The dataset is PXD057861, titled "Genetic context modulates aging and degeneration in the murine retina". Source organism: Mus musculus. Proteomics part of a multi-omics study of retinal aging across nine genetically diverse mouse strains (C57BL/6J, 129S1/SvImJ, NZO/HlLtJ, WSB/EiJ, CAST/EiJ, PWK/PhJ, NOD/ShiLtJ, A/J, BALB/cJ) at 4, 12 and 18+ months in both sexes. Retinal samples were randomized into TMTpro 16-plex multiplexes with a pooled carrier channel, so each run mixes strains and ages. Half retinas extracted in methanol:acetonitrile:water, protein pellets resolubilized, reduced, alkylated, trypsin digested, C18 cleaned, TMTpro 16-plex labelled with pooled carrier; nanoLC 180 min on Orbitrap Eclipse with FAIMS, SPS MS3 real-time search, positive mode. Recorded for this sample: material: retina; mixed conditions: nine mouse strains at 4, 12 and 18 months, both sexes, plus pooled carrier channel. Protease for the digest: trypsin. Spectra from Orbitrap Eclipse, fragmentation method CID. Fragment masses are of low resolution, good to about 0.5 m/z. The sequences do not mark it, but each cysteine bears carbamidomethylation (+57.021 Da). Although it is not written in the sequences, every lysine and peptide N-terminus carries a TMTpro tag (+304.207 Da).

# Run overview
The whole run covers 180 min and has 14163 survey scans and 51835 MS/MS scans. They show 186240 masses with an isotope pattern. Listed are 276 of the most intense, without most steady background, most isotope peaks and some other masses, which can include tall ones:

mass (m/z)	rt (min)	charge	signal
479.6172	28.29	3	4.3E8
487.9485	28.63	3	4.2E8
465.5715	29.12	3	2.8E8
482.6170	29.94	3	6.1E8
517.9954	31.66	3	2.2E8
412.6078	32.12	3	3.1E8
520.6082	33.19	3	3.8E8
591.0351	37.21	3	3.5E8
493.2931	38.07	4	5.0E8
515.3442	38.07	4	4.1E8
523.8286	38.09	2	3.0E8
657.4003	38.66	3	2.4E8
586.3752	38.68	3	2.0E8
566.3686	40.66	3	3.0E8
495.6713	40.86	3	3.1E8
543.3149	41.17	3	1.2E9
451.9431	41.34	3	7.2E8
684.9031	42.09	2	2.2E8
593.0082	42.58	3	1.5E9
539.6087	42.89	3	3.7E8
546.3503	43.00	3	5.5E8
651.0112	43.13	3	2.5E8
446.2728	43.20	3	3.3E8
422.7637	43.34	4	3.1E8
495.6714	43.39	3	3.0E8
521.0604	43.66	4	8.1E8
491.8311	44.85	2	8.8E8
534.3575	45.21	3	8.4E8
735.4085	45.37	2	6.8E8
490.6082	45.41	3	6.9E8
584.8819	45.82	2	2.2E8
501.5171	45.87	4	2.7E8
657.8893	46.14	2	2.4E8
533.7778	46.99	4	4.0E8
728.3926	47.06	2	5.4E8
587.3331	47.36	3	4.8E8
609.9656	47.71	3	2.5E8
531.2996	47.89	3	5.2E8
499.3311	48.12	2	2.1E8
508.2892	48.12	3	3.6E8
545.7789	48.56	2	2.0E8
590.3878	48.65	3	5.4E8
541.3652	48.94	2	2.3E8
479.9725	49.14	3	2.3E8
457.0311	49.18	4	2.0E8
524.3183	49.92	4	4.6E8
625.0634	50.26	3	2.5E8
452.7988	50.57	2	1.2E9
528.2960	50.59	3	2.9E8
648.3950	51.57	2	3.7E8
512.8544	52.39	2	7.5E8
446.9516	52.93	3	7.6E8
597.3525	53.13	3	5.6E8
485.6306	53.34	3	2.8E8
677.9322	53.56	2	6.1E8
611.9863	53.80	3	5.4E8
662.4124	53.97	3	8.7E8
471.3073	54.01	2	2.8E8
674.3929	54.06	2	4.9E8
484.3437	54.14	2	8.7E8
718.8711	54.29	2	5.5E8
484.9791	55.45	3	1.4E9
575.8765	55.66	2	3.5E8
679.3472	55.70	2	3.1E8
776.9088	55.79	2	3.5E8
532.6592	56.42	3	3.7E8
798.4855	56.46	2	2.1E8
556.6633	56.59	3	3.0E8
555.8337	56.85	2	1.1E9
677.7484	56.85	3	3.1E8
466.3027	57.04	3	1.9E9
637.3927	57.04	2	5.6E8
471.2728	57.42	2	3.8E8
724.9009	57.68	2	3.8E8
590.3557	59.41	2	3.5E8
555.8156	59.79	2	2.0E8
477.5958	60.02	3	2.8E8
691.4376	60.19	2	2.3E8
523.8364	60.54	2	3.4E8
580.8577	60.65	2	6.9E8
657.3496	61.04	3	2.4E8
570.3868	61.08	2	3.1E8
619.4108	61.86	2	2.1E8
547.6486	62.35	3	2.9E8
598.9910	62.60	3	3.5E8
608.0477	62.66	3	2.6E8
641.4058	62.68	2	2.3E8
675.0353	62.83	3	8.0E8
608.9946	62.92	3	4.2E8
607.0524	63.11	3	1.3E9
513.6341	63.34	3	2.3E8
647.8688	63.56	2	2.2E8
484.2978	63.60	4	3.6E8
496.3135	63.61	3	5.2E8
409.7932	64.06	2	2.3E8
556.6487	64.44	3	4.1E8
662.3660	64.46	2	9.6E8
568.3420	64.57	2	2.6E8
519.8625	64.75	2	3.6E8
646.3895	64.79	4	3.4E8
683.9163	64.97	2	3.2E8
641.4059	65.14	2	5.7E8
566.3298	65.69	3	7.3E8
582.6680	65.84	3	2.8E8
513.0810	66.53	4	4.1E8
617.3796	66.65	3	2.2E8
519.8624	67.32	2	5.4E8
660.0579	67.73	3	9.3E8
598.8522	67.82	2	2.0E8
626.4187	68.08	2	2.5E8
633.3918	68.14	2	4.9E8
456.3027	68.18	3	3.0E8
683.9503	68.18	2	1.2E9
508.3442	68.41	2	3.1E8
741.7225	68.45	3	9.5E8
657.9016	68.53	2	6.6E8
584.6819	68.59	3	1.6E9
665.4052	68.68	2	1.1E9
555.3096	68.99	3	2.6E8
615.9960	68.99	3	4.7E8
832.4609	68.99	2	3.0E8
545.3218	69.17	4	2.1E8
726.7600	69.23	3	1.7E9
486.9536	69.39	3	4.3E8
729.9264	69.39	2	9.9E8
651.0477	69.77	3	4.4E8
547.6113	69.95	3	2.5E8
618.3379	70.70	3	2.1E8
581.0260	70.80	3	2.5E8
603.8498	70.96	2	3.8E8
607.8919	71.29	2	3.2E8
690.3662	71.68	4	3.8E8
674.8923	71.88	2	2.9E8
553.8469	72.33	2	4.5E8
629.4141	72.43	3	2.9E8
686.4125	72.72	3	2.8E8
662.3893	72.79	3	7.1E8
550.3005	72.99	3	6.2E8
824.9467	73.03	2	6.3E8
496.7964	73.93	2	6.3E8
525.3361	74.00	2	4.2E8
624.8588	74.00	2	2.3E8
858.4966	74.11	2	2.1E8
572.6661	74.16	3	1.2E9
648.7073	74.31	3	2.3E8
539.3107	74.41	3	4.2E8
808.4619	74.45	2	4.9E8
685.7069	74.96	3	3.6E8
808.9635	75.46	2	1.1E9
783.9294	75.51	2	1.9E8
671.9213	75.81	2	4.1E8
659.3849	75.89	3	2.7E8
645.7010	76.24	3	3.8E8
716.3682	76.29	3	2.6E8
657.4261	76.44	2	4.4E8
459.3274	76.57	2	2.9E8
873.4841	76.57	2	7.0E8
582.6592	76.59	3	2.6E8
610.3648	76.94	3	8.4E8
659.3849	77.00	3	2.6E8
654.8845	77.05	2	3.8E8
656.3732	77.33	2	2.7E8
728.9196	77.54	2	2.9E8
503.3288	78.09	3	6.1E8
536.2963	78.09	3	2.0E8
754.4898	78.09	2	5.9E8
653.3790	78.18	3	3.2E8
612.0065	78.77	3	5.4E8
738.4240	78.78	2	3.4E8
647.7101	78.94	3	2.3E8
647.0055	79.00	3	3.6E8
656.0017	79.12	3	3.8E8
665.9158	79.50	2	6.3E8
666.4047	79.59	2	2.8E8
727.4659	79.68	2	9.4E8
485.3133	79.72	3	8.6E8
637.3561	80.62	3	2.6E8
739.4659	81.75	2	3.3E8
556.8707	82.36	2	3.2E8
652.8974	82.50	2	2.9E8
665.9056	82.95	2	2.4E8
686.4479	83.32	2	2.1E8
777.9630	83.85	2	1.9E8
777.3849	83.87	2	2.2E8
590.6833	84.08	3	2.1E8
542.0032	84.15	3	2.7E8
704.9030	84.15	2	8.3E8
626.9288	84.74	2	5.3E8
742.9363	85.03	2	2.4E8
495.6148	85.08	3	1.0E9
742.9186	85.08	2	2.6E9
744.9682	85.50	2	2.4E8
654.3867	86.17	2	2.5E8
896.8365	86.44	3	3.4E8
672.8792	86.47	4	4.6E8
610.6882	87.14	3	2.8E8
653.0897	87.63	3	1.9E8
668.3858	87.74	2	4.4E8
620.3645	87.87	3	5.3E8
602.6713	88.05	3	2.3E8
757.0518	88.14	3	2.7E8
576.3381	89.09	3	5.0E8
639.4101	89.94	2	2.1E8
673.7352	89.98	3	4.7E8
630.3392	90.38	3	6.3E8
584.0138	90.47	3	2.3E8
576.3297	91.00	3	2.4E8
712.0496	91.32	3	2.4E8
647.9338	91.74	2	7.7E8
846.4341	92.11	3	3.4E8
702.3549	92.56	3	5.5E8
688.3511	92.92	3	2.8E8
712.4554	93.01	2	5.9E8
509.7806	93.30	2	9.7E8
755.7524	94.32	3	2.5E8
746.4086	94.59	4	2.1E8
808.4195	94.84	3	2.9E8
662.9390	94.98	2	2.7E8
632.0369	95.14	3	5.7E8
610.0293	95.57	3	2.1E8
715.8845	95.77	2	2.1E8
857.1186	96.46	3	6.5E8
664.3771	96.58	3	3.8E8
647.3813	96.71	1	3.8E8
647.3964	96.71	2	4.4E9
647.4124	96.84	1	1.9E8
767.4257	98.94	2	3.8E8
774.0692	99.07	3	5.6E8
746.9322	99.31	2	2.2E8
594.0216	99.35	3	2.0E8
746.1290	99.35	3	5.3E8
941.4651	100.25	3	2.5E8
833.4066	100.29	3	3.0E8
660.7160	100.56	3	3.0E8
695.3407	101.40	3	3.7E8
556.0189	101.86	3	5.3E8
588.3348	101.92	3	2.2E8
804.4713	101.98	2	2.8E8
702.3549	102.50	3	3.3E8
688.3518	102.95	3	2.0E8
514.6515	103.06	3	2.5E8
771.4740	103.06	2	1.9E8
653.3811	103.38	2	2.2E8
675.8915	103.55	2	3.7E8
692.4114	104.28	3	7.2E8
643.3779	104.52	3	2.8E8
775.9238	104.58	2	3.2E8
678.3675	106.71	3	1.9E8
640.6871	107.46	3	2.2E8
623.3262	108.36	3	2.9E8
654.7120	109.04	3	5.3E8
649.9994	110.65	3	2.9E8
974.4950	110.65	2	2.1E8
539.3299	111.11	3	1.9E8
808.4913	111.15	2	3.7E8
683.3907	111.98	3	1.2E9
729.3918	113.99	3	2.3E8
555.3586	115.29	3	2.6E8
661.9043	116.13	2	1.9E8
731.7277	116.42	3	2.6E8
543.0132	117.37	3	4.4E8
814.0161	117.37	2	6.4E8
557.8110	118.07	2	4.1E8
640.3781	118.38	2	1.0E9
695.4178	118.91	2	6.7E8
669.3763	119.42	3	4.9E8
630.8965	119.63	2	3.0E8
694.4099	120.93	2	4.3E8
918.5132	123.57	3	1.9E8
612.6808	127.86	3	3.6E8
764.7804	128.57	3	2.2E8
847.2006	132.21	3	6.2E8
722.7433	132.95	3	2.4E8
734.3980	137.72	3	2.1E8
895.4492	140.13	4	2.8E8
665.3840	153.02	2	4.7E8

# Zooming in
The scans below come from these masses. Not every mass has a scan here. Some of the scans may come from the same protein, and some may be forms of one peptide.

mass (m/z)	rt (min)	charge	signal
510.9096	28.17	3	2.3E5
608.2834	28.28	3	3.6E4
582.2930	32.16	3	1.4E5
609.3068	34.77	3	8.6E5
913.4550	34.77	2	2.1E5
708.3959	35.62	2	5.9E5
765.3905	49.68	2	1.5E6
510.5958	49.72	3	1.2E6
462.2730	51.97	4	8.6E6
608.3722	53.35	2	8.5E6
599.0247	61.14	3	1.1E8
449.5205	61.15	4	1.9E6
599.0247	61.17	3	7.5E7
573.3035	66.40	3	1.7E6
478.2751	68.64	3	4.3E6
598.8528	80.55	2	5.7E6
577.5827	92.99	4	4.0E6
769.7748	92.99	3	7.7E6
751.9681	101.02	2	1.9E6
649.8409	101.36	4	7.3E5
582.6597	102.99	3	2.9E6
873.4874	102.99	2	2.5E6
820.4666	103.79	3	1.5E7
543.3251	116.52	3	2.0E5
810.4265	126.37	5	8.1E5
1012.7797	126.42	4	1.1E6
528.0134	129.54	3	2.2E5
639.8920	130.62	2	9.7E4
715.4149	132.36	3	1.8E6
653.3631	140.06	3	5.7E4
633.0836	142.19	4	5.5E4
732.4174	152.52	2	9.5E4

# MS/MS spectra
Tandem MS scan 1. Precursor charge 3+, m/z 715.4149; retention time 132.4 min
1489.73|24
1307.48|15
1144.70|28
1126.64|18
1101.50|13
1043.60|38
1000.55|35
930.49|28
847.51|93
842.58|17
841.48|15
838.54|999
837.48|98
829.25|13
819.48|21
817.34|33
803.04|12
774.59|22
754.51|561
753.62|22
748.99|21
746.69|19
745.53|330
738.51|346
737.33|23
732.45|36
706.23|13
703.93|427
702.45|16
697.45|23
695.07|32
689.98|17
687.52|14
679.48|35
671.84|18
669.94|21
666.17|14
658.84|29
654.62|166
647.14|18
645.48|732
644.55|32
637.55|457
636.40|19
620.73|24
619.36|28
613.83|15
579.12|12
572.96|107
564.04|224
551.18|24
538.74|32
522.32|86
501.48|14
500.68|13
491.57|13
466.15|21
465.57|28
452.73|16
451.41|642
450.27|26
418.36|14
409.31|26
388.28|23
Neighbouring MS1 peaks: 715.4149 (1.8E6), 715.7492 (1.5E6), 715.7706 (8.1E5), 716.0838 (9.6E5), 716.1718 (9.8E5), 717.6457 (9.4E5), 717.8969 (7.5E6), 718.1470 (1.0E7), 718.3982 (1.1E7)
Assignment: SNPVDILTYVTWK - 99%
Protein: L-lactate dehydrogenase B chain (Ldhb, P16125)
Ion assignments:
451.41  y1
522.32  b7^2
551.18  y6^2
564.04  b8-H2O^2
572.96  b8^2
619.36  y2-H2O
637.55  y2
645.48  b9-H2O^2
654.62  b9^2
695.07  b10-H2O^2
703.93  b10^2
738.51  y3
745.53  b11-H2O^2
754.51  b11^2
817.34  b5
819.48  y4-H2O
837.48  y4
838.54  b12-H2O^2
847.51  b12^2
930.49  b6
1000.55  y5
1043.60  b7
1144.70  b8
1489.73  b11-H2O

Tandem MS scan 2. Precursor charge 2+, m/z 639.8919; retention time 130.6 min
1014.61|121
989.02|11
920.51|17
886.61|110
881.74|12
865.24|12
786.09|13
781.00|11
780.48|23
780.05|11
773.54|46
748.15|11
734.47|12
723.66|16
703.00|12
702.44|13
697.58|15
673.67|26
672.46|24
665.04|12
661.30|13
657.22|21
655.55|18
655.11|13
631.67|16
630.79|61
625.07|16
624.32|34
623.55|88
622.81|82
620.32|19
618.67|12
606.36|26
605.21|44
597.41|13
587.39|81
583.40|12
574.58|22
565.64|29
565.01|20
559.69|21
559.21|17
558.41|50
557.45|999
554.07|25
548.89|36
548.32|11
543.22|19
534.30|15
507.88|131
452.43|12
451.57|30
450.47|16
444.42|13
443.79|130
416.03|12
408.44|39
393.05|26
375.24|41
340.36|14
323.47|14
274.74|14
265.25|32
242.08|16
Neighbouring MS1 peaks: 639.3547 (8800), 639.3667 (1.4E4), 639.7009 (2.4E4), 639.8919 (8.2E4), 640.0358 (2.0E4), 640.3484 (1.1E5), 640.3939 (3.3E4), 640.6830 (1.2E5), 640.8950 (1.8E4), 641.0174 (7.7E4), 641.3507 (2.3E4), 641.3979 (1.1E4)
Assignment: ILQNIQVF - 75%
Protein: Aldo-keto reductase family 1 member A1 (Akr1a1, Q9JII6), if the peptide is right
Ion assignments:
265.25  y2
375.24  y3-H2O
773.54  b4
886.61  b5
1014.61  b6

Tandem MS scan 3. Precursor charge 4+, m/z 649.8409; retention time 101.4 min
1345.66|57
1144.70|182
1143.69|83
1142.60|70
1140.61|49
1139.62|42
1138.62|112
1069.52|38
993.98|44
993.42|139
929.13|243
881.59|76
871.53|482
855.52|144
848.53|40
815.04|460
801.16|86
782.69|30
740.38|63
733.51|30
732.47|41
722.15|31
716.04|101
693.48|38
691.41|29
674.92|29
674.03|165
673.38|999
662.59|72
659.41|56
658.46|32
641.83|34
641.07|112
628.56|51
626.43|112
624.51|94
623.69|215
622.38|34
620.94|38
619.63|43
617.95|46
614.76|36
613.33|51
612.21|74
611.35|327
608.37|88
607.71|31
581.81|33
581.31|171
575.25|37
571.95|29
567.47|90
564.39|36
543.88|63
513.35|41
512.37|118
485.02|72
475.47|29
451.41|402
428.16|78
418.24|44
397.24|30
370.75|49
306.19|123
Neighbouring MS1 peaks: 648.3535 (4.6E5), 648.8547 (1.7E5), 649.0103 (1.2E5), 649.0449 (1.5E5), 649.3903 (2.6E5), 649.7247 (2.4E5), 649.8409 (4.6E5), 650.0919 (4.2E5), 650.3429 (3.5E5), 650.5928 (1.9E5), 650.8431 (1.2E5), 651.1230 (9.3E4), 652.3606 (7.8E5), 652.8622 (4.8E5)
Assignment: YQGHVEDLVPWIDECK - 99%
Protein: Microtubule-actin cross-linking factor 1, isoforms 1/2/3/4 (Macf1, Q9QXZ0)
Ion assignments:
306.19  y2^2
370.75  y3^2
451.41  y1
485.02  y5^2
567.47  b7^2
611.35  y2
612.21  y2 13C
623.69  b8^2
626.43  y7^2
673.38  b9^2
722.15  b10^2
732.47  y9^2
740.38  y3
815.04  b11^2
855.52  y4
871.53  b12^2
929.13  b13^2
993.42  b14^2
1345.66  b9

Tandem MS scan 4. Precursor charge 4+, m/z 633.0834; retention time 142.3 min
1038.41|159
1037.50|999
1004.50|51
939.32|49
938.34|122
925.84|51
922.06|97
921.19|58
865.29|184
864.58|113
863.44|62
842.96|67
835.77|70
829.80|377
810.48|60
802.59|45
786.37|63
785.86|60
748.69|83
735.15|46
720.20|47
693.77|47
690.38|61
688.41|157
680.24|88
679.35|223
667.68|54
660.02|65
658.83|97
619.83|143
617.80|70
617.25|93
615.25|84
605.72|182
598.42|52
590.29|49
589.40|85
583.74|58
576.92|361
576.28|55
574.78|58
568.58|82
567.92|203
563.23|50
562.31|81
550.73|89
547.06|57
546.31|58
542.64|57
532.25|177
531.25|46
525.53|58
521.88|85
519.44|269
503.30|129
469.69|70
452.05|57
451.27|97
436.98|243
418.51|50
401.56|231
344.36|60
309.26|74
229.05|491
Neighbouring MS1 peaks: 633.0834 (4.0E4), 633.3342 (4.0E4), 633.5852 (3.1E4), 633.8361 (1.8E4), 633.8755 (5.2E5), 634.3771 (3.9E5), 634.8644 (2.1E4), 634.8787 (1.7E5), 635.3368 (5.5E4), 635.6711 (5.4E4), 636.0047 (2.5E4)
Assignment: LQAALASTQQFQQMFDELR - 99%
Protein: Microtubule-actin cross-linking factor 1, isoforms 1/2/3/4 (Macf1, Q9QXZ0)
Ion assignments:
436.98  b6^2
469.69  y7^2
532.25  y4
546.31  b2
589.40  a3
617.25  b3
658.83  b10^2
679.35  y5
680.24  y5 13C
688.41  b4
785.86  y12^2
810.48  y6
829.80  y13^2
865.29  y14^2
938.34  y7
939.32  y7 13C

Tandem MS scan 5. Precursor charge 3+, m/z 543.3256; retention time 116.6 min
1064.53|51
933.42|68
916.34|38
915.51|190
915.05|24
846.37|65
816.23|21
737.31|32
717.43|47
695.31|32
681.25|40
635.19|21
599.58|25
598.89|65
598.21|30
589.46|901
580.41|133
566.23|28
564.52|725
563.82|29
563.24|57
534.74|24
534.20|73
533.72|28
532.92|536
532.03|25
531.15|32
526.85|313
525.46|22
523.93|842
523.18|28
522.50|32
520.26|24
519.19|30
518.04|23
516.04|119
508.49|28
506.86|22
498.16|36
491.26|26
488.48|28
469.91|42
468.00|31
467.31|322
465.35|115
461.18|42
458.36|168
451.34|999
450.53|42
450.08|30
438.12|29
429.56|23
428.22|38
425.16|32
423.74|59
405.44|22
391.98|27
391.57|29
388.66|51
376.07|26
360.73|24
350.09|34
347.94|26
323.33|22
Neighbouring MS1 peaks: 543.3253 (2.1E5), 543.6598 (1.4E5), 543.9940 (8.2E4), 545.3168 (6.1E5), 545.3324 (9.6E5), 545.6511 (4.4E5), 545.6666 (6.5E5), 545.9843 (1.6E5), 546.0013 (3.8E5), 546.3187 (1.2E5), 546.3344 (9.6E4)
Assignment: ADLIESMLK - 99%
Protein: L-lactate dehydrogenase B chain (Ldhb, P16125)
Ion assignments:
451.34  y1
458.36  b6-H2O^2
467.31  b6^2
491.26  b2
523.93  b7-H2O^2
532.92  b7^2
564.52  y2
580.41  b8-H2O^2
589.46  b8^2
695.31  y3
717.43  b4
846.37  b5
915.51  b6-H2O
916.34  b6-H2O 13C
933.42  b6
1064.53  b7

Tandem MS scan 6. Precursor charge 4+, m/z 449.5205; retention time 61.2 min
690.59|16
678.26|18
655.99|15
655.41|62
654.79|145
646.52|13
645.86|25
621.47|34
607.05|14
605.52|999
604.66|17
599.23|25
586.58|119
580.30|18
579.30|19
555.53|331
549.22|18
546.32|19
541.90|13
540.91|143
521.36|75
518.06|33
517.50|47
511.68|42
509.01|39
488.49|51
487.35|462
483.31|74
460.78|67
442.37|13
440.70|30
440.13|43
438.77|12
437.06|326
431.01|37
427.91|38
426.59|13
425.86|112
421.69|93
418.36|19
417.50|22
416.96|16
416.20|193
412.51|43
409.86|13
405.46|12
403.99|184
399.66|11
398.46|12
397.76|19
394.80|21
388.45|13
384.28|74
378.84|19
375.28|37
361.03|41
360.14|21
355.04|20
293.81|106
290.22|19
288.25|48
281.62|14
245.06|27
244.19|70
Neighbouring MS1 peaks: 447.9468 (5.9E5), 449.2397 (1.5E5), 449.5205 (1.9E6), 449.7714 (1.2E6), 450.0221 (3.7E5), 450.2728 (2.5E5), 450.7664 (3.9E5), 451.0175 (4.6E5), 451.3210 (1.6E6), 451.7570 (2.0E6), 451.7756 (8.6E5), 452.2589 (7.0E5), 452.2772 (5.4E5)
Assignment: LKDDEVAQLR - 99%
Protein: L-lactate dehydrogenase B chain (Ldhb, P16125)
Ion assignments:
288.25  y2
293.81  y5^2
416.20  y3
425.86  b2^2
487.35  y4
488.49  y4 13C
540.91  b4^2
586.58  y5
605.52  b5^2
654.79  b6^2

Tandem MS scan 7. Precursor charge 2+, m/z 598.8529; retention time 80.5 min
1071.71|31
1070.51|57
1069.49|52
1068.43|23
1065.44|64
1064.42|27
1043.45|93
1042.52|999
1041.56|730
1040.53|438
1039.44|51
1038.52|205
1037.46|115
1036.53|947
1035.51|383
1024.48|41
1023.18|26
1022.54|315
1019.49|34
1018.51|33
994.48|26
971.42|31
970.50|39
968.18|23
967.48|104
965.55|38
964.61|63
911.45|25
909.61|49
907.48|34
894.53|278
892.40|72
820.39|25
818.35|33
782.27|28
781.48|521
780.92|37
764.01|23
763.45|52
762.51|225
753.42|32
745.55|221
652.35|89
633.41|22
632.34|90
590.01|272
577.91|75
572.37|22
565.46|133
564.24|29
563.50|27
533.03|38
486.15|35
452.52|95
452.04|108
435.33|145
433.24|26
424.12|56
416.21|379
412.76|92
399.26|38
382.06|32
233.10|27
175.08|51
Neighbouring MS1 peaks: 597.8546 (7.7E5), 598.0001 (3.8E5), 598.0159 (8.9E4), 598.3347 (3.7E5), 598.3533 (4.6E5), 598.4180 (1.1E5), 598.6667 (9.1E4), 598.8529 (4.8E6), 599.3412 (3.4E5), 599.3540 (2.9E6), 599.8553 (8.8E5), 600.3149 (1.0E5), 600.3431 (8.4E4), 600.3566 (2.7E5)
Assignment: FLSELQR - 99%
Protein: Microtubule-actin cross-linking factor 1, isoforms 1/2/3/4 (Macf1, Q9QXZ0) (or a close relative)
Ion assignments:
175.08  y1
399.26  y3-NH3
416.21  y3
452.04  b1
565.46  b2
590.01  precursor-H2O^2
632.34  y5
633.41  y5 13C
652.35  b3
745.55  y6
753.42  a4
781.48  b4
894.53  b5
1022.54  b6

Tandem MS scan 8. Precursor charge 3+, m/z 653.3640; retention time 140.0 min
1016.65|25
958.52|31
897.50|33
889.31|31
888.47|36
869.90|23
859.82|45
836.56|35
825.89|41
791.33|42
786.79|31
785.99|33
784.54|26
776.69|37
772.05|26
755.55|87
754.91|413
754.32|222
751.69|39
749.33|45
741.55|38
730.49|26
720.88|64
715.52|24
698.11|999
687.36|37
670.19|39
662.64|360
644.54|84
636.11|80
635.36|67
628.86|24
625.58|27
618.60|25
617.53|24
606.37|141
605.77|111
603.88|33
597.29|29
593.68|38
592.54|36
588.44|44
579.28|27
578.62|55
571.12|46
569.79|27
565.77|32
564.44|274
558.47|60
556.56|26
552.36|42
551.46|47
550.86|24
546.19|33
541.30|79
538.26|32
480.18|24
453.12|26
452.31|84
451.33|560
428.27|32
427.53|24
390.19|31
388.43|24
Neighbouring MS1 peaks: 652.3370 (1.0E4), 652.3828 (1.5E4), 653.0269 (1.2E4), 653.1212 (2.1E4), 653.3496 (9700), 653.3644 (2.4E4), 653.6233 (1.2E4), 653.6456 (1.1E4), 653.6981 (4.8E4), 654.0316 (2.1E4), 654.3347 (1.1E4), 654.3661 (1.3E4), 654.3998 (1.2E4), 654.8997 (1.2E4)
Assignment: CWMDALELALK - 99%
Protein: Oxysterol-binding protein-related protein 8 (Osbpl8, B9EJ86)
Ion assignments:
451.33  y1
452.31  y1 13C
564.44  y2
605.77  b7^2
635.36  y3
662.64  b8^2
698.11  b9^2
754.32  a3 or b10^2
897.50  b4

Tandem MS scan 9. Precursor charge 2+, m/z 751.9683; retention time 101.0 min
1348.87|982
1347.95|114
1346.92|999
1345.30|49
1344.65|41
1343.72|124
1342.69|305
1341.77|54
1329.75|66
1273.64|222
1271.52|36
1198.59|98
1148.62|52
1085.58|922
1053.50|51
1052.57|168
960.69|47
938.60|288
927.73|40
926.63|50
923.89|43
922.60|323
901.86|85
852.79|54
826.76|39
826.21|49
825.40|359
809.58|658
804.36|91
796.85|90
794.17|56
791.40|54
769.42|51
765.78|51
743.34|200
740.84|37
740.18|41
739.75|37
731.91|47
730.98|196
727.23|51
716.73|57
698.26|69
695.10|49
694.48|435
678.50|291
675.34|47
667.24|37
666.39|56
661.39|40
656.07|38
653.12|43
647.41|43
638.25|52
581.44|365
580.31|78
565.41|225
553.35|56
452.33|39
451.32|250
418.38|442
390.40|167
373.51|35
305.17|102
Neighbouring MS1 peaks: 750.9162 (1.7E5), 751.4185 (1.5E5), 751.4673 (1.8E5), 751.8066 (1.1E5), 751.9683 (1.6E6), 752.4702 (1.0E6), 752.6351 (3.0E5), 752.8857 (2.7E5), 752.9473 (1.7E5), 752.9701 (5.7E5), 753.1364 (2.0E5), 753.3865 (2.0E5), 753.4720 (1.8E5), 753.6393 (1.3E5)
Assignment: LFIGMVSK - 30% or LM[+15.9949]ILFNK - 30%
More than one sequence is compatible with the scan.
Ion assignments for the leading candidate:
390.40  a1
418.38  b1
451.32  y1
452.33  y1 13C
565.41  b2
678.50  b3
825.40  y5
826.21  y5 13C
938.60  y6
1052.57  b7
1053.50  b7 13C
1085.58  y7

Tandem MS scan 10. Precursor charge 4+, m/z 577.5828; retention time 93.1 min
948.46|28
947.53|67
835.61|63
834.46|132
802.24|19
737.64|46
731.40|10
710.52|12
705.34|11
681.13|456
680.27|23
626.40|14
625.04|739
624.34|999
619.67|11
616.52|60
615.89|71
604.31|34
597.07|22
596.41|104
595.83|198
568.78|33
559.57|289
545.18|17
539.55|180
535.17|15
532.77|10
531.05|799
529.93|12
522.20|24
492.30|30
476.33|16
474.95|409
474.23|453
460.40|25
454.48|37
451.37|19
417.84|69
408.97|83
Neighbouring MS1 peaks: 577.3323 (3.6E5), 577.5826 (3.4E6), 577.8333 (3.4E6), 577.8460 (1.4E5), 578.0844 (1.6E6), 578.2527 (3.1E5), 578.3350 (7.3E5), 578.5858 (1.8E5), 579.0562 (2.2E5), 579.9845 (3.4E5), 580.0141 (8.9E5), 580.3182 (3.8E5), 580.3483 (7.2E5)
Assignment: EAVTEILGIEPDREK - 99%
Protein: Translin (Tsn, Q62348)
Ion assignments:
454.48  y9^3
474.95  y5^2
531.05  b7^2
539.55  y6^2
559.57  b8^2
568.78  y12^3
595.83  y7^2
604.31  b3
624.34  y8^2
680.27  b10^2
681.13  y9^2
737.64  y10^2
834.46  b5
835.61  b5 13C
947.53  b6

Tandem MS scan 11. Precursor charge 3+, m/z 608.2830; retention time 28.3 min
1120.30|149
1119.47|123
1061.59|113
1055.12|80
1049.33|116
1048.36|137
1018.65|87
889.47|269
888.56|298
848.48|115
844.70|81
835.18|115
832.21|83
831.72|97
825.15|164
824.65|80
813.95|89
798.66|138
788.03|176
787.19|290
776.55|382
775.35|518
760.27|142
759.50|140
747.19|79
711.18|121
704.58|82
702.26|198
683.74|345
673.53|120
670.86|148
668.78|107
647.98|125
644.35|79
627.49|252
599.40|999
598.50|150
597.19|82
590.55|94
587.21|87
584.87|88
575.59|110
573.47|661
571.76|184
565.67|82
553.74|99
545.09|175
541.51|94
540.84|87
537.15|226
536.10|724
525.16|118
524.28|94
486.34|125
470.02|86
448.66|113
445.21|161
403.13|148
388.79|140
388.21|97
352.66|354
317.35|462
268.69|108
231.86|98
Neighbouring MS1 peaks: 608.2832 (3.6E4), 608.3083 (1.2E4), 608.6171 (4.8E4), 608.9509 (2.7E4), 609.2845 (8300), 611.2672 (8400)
Assignment: ACPAACTCSHVER - 99%
Protein: Nyctalopin (Nyx, P83503)
Ion assignments:
317.35  b3^2
352.66  b4^2
403.13  y3
536.10  b2
537.15  b2 13C
644.35  y11^2
747.19  a5
760.27  b11^2
775.35  b5
787.19  y6
788.03  y6 13C
825.15  b12^2
1048.36  y8
1049.33  y8 13C
1119.47  y9

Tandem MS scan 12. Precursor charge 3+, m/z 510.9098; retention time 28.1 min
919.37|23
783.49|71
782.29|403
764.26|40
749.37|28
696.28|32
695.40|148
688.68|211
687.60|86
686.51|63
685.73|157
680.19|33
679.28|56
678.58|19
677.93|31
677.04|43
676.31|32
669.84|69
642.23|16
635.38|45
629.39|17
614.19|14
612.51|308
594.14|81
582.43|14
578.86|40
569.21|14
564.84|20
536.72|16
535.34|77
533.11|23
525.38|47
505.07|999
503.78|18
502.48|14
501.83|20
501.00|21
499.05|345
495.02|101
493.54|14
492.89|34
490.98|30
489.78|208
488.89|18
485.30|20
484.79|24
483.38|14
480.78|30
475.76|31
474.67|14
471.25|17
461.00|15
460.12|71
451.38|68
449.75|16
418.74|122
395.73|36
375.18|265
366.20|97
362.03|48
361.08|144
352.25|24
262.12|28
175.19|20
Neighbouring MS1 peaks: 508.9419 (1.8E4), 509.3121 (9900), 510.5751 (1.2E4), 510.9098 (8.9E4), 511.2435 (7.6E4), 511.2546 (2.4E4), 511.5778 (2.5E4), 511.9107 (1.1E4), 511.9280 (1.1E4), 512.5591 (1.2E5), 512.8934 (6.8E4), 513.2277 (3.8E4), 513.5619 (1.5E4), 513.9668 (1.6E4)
Assignment: GYSHSCCLSR - 99%
Protein: Dipeptidyl peptidase 8 (Dpp8, Q80YA7)
Ion assignments:
175.19  y1
262.12  y2
375.18  y3 or b4^2
418.74  b5^2
489.78  b6-H2O^2
495.02  y8-H2O^2
499.05  b6^2
505.07  precursor-H2O^3
525.38  b2
535.34  y4
578.86  b7^2
612.51  b3
635.38  b8^2
695.40  y5
696.28  y5 13C
749.37  b4
782.29  y6
783.49  y6 13C
919.37  y7

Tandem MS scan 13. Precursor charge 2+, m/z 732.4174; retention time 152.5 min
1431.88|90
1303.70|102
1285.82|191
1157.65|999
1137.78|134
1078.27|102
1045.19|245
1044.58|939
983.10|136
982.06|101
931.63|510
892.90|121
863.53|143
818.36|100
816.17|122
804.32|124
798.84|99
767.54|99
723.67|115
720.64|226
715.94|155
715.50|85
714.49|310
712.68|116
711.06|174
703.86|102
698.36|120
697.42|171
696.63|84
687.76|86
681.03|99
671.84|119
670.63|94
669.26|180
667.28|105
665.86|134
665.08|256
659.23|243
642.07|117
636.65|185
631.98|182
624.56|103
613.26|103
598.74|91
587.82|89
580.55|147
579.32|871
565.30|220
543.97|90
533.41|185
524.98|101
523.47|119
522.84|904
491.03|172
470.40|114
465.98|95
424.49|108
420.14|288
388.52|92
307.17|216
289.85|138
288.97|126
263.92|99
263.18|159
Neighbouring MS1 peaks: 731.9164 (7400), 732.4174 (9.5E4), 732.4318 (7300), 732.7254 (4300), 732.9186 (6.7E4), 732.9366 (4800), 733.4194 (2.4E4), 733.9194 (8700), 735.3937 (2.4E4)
Assignment: LVDWIILQC - 99%
Protein: Transgelin-3 (Tagln3, Q9R1Q8)
Ion assignments:
307.17  y2
420.14  y3
533.41  y4
723.67  precursor-H2O^2
818.36  b4
931.63  b5
1044.58  b6
1157.65  b7
1285.82  b8

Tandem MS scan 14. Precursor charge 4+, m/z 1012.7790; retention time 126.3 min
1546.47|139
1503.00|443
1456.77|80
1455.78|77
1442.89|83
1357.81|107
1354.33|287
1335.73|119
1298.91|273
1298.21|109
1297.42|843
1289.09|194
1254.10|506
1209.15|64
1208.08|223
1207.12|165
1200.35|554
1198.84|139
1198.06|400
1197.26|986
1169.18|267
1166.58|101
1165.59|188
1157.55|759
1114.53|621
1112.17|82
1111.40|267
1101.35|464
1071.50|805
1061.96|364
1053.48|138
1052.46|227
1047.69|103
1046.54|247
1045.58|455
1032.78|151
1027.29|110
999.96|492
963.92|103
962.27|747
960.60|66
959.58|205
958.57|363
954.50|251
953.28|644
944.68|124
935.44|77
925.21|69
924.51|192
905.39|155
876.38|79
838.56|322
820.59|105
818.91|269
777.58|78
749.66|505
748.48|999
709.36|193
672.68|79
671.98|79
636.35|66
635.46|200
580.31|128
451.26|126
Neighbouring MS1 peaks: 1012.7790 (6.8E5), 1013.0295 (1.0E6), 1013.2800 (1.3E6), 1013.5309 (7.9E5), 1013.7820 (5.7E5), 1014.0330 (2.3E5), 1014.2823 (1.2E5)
Assignment: CGLLPISPEALSLGDVAYHDYHGILVDEEEK - 99%
Protein: Alpha-adducin (Add1, Q9QYC0)
Ion assignments:
451.26  y1
580.31  y2
635.46  b3
636.35  b3 13C
671.98  b10^2
709.36  y3
748.48  b4
749.66  b4 13C
838.56  y4
876.38  y12^2
905.39  b22^3 or b15-H2O^2
924.51  b23^3
935.44  y5-H2O
944.68  y13^2
953.28  y5
958.57  b6
959.58  b6 13C
999.96  b17^2 or b25^3
1032.78  b26^3
1045.58  b7
1046.54  b7 13C
1052.46  y6
1053.48  y6 13C
1061.96  y15^2
1111.40  y16^2
1165.59  y7
1166.58  y7 13C
1197.26  y18^2
1207.12  b20^2
1254.10  y19^2
1289.09  b21^2 or y20-NH3^2
1297.42  y20^2
1335.73  y9

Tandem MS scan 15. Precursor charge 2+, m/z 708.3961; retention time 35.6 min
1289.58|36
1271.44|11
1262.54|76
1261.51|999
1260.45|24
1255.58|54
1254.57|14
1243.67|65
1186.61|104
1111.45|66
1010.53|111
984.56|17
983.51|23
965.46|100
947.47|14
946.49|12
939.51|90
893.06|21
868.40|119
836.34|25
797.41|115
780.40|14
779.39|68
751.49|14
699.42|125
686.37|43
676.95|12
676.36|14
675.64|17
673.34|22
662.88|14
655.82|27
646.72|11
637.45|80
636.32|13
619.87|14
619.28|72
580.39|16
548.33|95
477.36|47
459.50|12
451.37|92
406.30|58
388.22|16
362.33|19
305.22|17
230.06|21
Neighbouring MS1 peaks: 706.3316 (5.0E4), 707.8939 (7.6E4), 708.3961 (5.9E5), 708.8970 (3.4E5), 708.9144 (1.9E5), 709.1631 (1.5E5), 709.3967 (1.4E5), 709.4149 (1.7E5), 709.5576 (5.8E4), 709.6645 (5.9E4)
Assignment: TAAACGEK - 99%
Protein: Translin (Tsn, Q62348)
Ion assignments:
406.30  b1
451.37  y1
477.36  b2
548.33  b3
580.39  y2
637.45  y3
699.42  precursor-H2O^2
797.41  y4
836.34  b6
868.40  y5
939.51  y6
947.47  b7-H2O
965.46  b7
1010.53  y7

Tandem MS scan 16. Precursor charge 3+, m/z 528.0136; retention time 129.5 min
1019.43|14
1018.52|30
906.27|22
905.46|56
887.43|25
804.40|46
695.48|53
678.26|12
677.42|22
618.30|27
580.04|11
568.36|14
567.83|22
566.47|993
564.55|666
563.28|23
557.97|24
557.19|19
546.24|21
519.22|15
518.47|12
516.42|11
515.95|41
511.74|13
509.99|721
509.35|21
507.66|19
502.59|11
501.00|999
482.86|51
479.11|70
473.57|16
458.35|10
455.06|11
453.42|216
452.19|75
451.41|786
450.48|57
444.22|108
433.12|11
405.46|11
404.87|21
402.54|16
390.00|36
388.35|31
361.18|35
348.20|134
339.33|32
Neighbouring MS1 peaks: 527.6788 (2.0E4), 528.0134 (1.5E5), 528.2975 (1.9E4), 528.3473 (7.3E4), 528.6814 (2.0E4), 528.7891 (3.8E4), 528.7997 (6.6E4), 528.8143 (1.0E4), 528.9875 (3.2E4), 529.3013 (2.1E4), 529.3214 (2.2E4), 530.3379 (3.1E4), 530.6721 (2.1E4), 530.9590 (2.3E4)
Assignment: SLIWTLLK - 90%
Protein: Oxysterol-binding protein-related protein 8 (Osbpl8, B9EJ86)
Ion assignments:
339.33  y3^2
444.22  b5-H2O^2
451.41  y1
453.42  b5^2
482.86  y5^2
501.00  b6-H2O^2
509.99  b6^2
546.24  y2-H2O
564.55  y2
566.47  b7^2
618.30  b3
677.42  y3
678.26  y3 13C
804.40  b4
887.43  b5-H2O
905.46  b5
906.27  b5 13C
1018.52  b6
1019.43  b6 13C

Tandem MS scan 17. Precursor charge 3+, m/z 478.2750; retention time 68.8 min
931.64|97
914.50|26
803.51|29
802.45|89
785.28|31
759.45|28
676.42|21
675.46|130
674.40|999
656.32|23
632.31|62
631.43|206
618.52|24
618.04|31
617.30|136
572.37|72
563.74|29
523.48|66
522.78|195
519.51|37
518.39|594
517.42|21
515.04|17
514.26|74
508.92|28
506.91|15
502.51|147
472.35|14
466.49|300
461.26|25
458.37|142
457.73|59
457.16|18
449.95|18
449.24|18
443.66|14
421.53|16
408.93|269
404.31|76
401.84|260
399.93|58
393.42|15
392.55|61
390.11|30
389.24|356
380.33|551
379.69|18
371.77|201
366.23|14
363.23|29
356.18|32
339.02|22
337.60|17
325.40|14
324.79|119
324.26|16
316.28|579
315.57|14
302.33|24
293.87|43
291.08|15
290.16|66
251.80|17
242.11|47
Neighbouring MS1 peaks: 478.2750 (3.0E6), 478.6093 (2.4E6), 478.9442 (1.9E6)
Assignment: VNLQGDIVDR - 99%
Protein: Alpha-adducin (Add1, Q9QYC0)
Ion assignments:
290.16  y2
316.28  b3^2
380.33  b4^2
389.24  y3
390.11  y3 13C
401.84  y7^2
404.31  b1
408.93  b5^2
458.37  y8^2
466.49  b6^2
502.51  y4
518.39  b2
519.51  b2 13C
522.78  b7^2
572.37  b8^2
617.30  y5
631.43  b3
632.31  b3 13C
656.32  y6-H2O
674.40  y6
675.46  y6 13C
759.45  b4
802.45  y7
803.51  y7 13C
914.50  b6-NH3
931.64  b6

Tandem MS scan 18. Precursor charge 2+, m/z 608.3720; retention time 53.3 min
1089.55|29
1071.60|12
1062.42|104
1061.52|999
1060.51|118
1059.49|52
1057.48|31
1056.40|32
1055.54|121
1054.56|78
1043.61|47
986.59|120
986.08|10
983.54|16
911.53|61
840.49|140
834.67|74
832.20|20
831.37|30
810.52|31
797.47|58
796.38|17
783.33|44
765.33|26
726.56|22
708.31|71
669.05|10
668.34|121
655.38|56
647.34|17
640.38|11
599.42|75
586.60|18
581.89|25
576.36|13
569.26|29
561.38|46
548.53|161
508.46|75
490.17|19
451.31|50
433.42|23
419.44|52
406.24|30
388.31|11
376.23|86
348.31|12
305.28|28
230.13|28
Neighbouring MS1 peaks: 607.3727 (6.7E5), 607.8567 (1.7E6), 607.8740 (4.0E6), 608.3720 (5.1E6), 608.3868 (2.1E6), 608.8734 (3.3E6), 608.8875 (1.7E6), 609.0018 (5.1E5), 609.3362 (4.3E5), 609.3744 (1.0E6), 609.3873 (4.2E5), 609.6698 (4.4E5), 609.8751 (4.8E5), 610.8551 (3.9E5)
Assignment: GAGAFGK - 70%
Protein: Mast/stem cell growth factor receptor Kit (Kit, P05532) (or a close relative), if the peptide is right
Ion assignments:
451.31  y1
508.46  y2
561.38  b4
599.42  precursor-H2O^2
655.38  y3
708.31  b5
726.56  y4
765.33  b6
783.33  y5

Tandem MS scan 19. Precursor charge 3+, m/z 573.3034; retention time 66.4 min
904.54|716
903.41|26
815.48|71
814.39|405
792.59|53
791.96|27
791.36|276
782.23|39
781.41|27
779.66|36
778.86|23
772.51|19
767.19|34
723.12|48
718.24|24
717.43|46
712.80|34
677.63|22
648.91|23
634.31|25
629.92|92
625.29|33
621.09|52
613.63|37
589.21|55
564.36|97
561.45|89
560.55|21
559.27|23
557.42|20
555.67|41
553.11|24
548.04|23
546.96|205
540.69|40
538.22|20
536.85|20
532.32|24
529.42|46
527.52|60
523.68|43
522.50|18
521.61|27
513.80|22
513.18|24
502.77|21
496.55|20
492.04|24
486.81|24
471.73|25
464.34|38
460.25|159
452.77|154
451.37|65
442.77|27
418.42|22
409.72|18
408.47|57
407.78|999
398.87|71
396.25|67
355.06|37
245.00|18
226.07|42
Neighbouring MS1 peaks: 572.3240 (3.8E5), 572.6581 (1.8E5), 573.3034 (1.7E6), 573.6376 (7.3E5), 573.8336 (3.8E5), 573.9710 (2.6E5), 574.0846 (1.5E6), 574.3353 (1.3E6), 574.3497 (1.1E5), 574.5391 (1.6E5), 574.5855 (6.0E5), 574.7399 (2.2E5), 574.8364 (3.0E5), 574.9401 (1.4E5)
Assignment: LEEDLPQEPTSR - 99%
Protein: Alpha-adducin (Add1, Q9QYC0)
Ion assignments:
407.78  y7^2
418.42  b1
452.77  b5^2
460.25  y4
589.21  y5
629.92  b8^2
717.43  y6
718.24  y6 13C
791.36  b4
814.39  y7
815.48  y7 13C
904.54  b5

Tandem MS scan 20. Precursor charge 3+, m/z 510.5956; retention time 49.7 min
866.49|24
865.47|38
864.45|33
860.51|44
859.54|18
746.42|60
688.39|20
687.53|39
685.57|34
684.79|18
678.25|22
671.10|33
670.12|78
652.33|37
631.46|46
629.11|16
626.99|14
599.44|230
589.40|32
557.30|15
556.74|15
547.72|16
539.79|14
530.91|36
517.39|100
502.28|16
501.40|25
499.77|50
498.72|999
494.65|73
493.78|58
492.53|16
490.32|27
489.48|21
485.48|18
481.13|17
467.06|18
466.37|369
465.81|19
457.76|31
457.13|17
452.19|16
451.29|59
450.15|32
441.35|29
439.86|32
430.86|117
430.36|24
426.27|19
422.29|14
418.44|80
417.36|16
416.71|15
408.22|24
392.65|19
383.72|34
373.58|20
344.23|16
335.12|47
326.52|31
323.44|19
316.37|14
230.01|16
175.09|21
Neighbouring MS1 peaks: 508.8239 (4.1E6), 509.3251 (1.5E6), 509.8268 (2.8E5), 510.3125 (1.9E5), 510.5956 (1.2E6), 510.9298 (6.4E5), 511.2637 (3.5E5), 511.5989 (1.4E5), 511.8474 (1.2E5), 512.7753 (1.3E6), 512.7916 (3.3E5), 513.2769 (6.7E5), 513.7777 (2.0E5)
Assignment: IVNDNATYCR - 99%
Protein: Nucleolar protein 56 (Nop56, Q9D6Z1)
Ion assignments:
175.09  y1
335.12  y2
418.44  b1
430.86  b5^2
450.15  y7^2
466.37  b6^2
489.48  a2
517.39  b2
599.44  y4
631.46  b3
652.33  y5-H2O
746.42  b4
860.51  b5

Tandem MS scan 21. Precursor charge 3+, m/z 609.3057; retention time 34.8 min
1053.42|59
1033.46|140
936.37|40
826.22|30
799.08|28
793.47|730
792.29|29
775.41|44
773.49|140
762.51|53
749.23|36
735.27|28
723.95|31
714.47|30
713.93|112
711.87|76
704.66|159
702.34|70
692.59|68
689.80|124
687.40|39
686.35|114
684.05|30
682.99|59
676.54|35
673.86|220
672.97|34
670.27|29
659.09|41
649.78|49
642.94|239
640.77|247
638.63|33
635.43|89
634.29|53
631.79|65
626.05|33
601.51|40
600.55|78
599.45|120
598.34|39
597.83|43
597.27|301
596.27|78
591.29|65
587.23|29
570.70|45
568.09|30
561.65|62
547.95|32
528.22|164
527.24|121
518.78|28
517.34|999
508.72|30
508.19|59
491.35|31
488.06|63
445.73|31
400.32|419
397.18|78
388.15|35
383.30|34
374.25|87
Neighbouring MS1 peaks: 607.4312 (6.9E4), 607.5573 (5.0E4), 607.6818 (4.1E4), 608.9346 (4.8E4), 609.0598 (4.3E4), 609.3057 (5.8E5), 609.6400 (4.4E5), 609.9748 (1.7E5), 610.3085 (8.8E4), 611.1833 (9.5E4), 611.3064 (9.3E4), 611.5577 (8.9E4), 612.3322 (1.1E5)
Assignment: QSDGTPYSSAQPQR - 99%
Protein: G protein-regulated inducer of neurite outgrowth 1 (Gprin1, Q3UNH4)
Ion assignments:
383.30  y3-NH3
400.32  y3
517.34  y9^2
527.24  b7^2
528.22  y4
599.45  y5
635.43  b3
686.35  y6
687.40  y6 13C
713.93  b11^2
773.49  y7
793.47  b5
1033.46  y9

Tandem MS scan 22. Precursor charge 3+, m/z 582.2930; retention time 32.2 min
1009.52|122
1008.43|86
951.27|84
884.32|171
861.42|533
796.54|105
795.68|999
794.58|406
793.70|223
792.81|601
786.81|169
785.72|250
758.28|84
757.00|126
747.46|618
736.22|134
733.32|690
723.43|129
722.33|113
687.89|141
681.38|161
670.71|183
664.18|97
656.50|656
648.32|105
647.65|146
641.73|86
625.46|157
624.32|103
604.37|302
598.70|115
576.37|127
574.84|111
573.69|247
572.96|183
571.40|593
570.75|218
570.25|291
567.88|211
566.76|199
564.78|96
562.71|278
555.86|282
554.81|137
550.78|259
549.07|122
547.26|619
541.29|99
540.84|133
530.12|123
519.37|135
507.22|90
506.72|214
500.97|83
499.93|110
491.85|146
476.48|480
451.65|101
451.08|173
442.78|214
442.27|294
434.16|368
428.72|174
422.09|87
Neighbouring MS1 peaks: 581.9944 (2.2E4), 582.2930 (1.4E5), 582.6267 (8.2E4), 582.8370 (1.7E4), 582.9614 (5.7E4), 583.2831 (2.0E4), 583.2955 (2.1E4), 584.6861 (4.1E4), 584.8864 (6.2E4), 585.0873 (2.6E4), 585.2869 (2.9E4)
Assignment: EPSEHQEAQMVR - 99%
Protein: Leucine-rich repeat, immunoglobulin-like domain and transmembrane domain-containing protein 1 (Lrit1, Q8K099)
Ion assignments:
434.16  b1
442.78  b5^2
499.93  y8^2
506.72  b6^2
571.40  b7^2
604.37  y5
656.50  y11^2
733.32  y6
747.46  b4
861.42  y7
884.32  b5

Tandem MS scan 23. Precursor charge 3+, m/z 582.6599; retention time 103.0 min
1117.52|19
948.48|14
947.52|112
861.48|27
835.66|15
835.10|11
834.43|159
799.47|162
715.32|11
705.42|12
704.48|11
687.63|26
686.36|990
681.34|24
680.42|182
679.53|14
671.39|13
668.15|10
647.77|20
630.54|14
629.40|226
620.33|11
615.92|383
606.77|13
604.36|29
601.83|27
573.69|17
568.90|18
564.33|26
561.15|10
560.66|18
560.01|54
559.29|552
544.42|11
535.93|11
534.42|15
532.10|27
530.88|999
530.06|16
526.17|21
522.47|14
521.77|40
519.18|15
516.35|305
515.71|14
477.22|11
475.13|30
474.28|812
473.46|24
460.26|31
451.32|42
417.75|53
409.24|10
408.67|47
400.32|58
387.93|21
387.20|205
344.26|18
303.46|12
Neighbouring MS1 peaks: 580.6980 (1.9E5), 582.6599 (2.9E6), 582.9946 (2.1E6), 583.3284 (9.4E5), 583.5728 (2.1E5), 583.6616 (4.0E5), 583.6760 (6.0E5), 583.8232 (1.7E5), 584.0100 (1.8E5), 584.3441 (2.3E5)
Relative to scan 10, this peptide measures about 561.34 Da lighter. The peaks in common include that scan's b3, b5, b6, b7^2, b8^2 and b10^2. Shifted by that mass, divided by the ion's charge: that scan's y9^2 to 400.32 (y7^2 here).
Assignment: EAVTEILGIEPDR - 99%
Protein: Translin (Tsn, Q62348)
Ion assignments:
387.20  y3
400.32  y7^2
417.75  b5^2
474.28  b6^2
516.35  y4
530.88  b7^2
559.29  b8^2
604.36  b3
615.92  b9^2
629.40  y5
630.54  y5 13C
680.42  b10^2
686.36  y6
799.47  y7
834.43  b5
947.52  b6
948.48  b6 13C

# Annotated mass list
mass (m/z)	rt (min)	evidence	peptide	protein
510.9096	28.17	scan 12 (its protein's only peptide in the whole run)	GYSHSCCLSR	Dpp8 (rests on one peptide)
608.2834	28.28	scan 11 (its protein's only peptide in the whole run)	ACPAACTCSHVER	Nyx (rests on one peptide)
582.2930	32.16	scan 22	EPSEHQEAQMVR	Lrit1
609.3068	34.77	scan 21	QSDGTPYSSAQPQR	Gprin1
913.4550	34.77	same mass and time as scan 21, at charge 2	QSDGTPYSSAQPQR	Gprin1
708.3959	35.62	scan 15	TAAACGEK	Tsn
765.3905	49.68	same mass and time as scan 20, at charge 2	IVNDNATYCR	Nop56
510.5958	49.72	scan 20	IVNDNATYCR	Nop56
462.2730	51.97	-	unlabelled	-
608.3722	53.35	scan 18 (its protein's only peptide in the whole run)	GAGAFGK (uncertain)	Kit (or a close relative), if the peptide is right (rests on one peptide)
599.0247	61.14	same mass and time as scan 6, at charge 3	LKDDEVAQLR	Ldhb
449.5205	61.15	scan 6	LKDDEVAQLR	Ldhb
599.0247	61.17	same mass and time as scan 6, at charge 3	LKDDEVAQLR	Ldhb
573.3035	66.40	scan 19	LEEDLPQEPTSR	Add1
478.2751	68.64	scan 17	VNLQGDIVDR	Add1
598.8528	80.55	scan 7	FLSELQR	Macf1 (or a close relative)
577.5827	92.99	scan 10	EAVTEILGIEPDREK	Tsn
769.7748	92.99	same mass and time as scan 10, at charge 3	EAVTEILGIEPDREK	Tsn
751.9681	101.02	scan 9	LFIGMVSK (only a guess)	-
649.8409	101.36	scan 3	YQGHVEDLVPWIDECK	Macf1
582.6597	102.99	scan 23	EAVTEILGIEPDR	Tsn
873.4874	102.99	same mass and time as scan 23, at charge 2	EAVTEILGIEPDR	Tsn
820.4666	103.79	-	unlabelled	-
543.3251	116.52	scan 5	ADLIESMLK	Ldhb
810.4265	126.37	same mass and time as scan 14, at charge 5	CGLLPISPEALSLGDVAYHDYHGILVDEEEK	Add1
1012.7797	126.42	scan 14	CGLLPISPEALSLGDVAYHDYHGILVDEEEK	Add1
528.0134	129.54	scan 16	SLIWTLLK	Osbpl8
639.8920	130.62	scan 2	ILQNIQVF (uncertain)	Akr1a1, if the peptide is right
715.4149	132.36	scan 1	SNPVDILTYVTWK	Ldhb
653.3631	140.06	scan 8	CWMDALELALK	Osbpl8
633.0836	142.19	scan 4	LQAALASTQQFQQMFDELR	Macf1
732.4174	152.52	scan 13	LVDWIILQC	Tagln3

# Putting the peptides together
- Scans 1, 5 and 6: 3 peptides of L-lactate dehydrogenase B chain (Ldhb, P16125). These scans cover residues 138-150, 258-266 and 309-318 of its 334 residues.
- Scans 3, 4 and 7: 3 peptides of Microtubule-actin cross-linking factor 1, isoforms 1/2/3/4 (Macf1, Q9QXZ0). These scans cover residues 3534-3540, 4752-4770 and 4872-4887 of its 7354 residues. 1 of the peptides could also come from a close relative.
- Scans 8 and 16: 2 peptides of Oxysterol-binding protein-related protein 8 (Osbpl8, B9EJ86). These scans cover residues 255-265 and 405-412 of its 889 residues.
- Scans 10, 15 and 23: 3 peptides of Translin (Tsn, Q62348). These scans cover residues 117-131 and 221-228 of its 228 residues.
- Scans 14, 17 and 19: 3 peptides of Alpha-adducin (Add1, Q9QYC0). These scans cover residues 200-209, 253-283 and 618-629 of its 735 residues.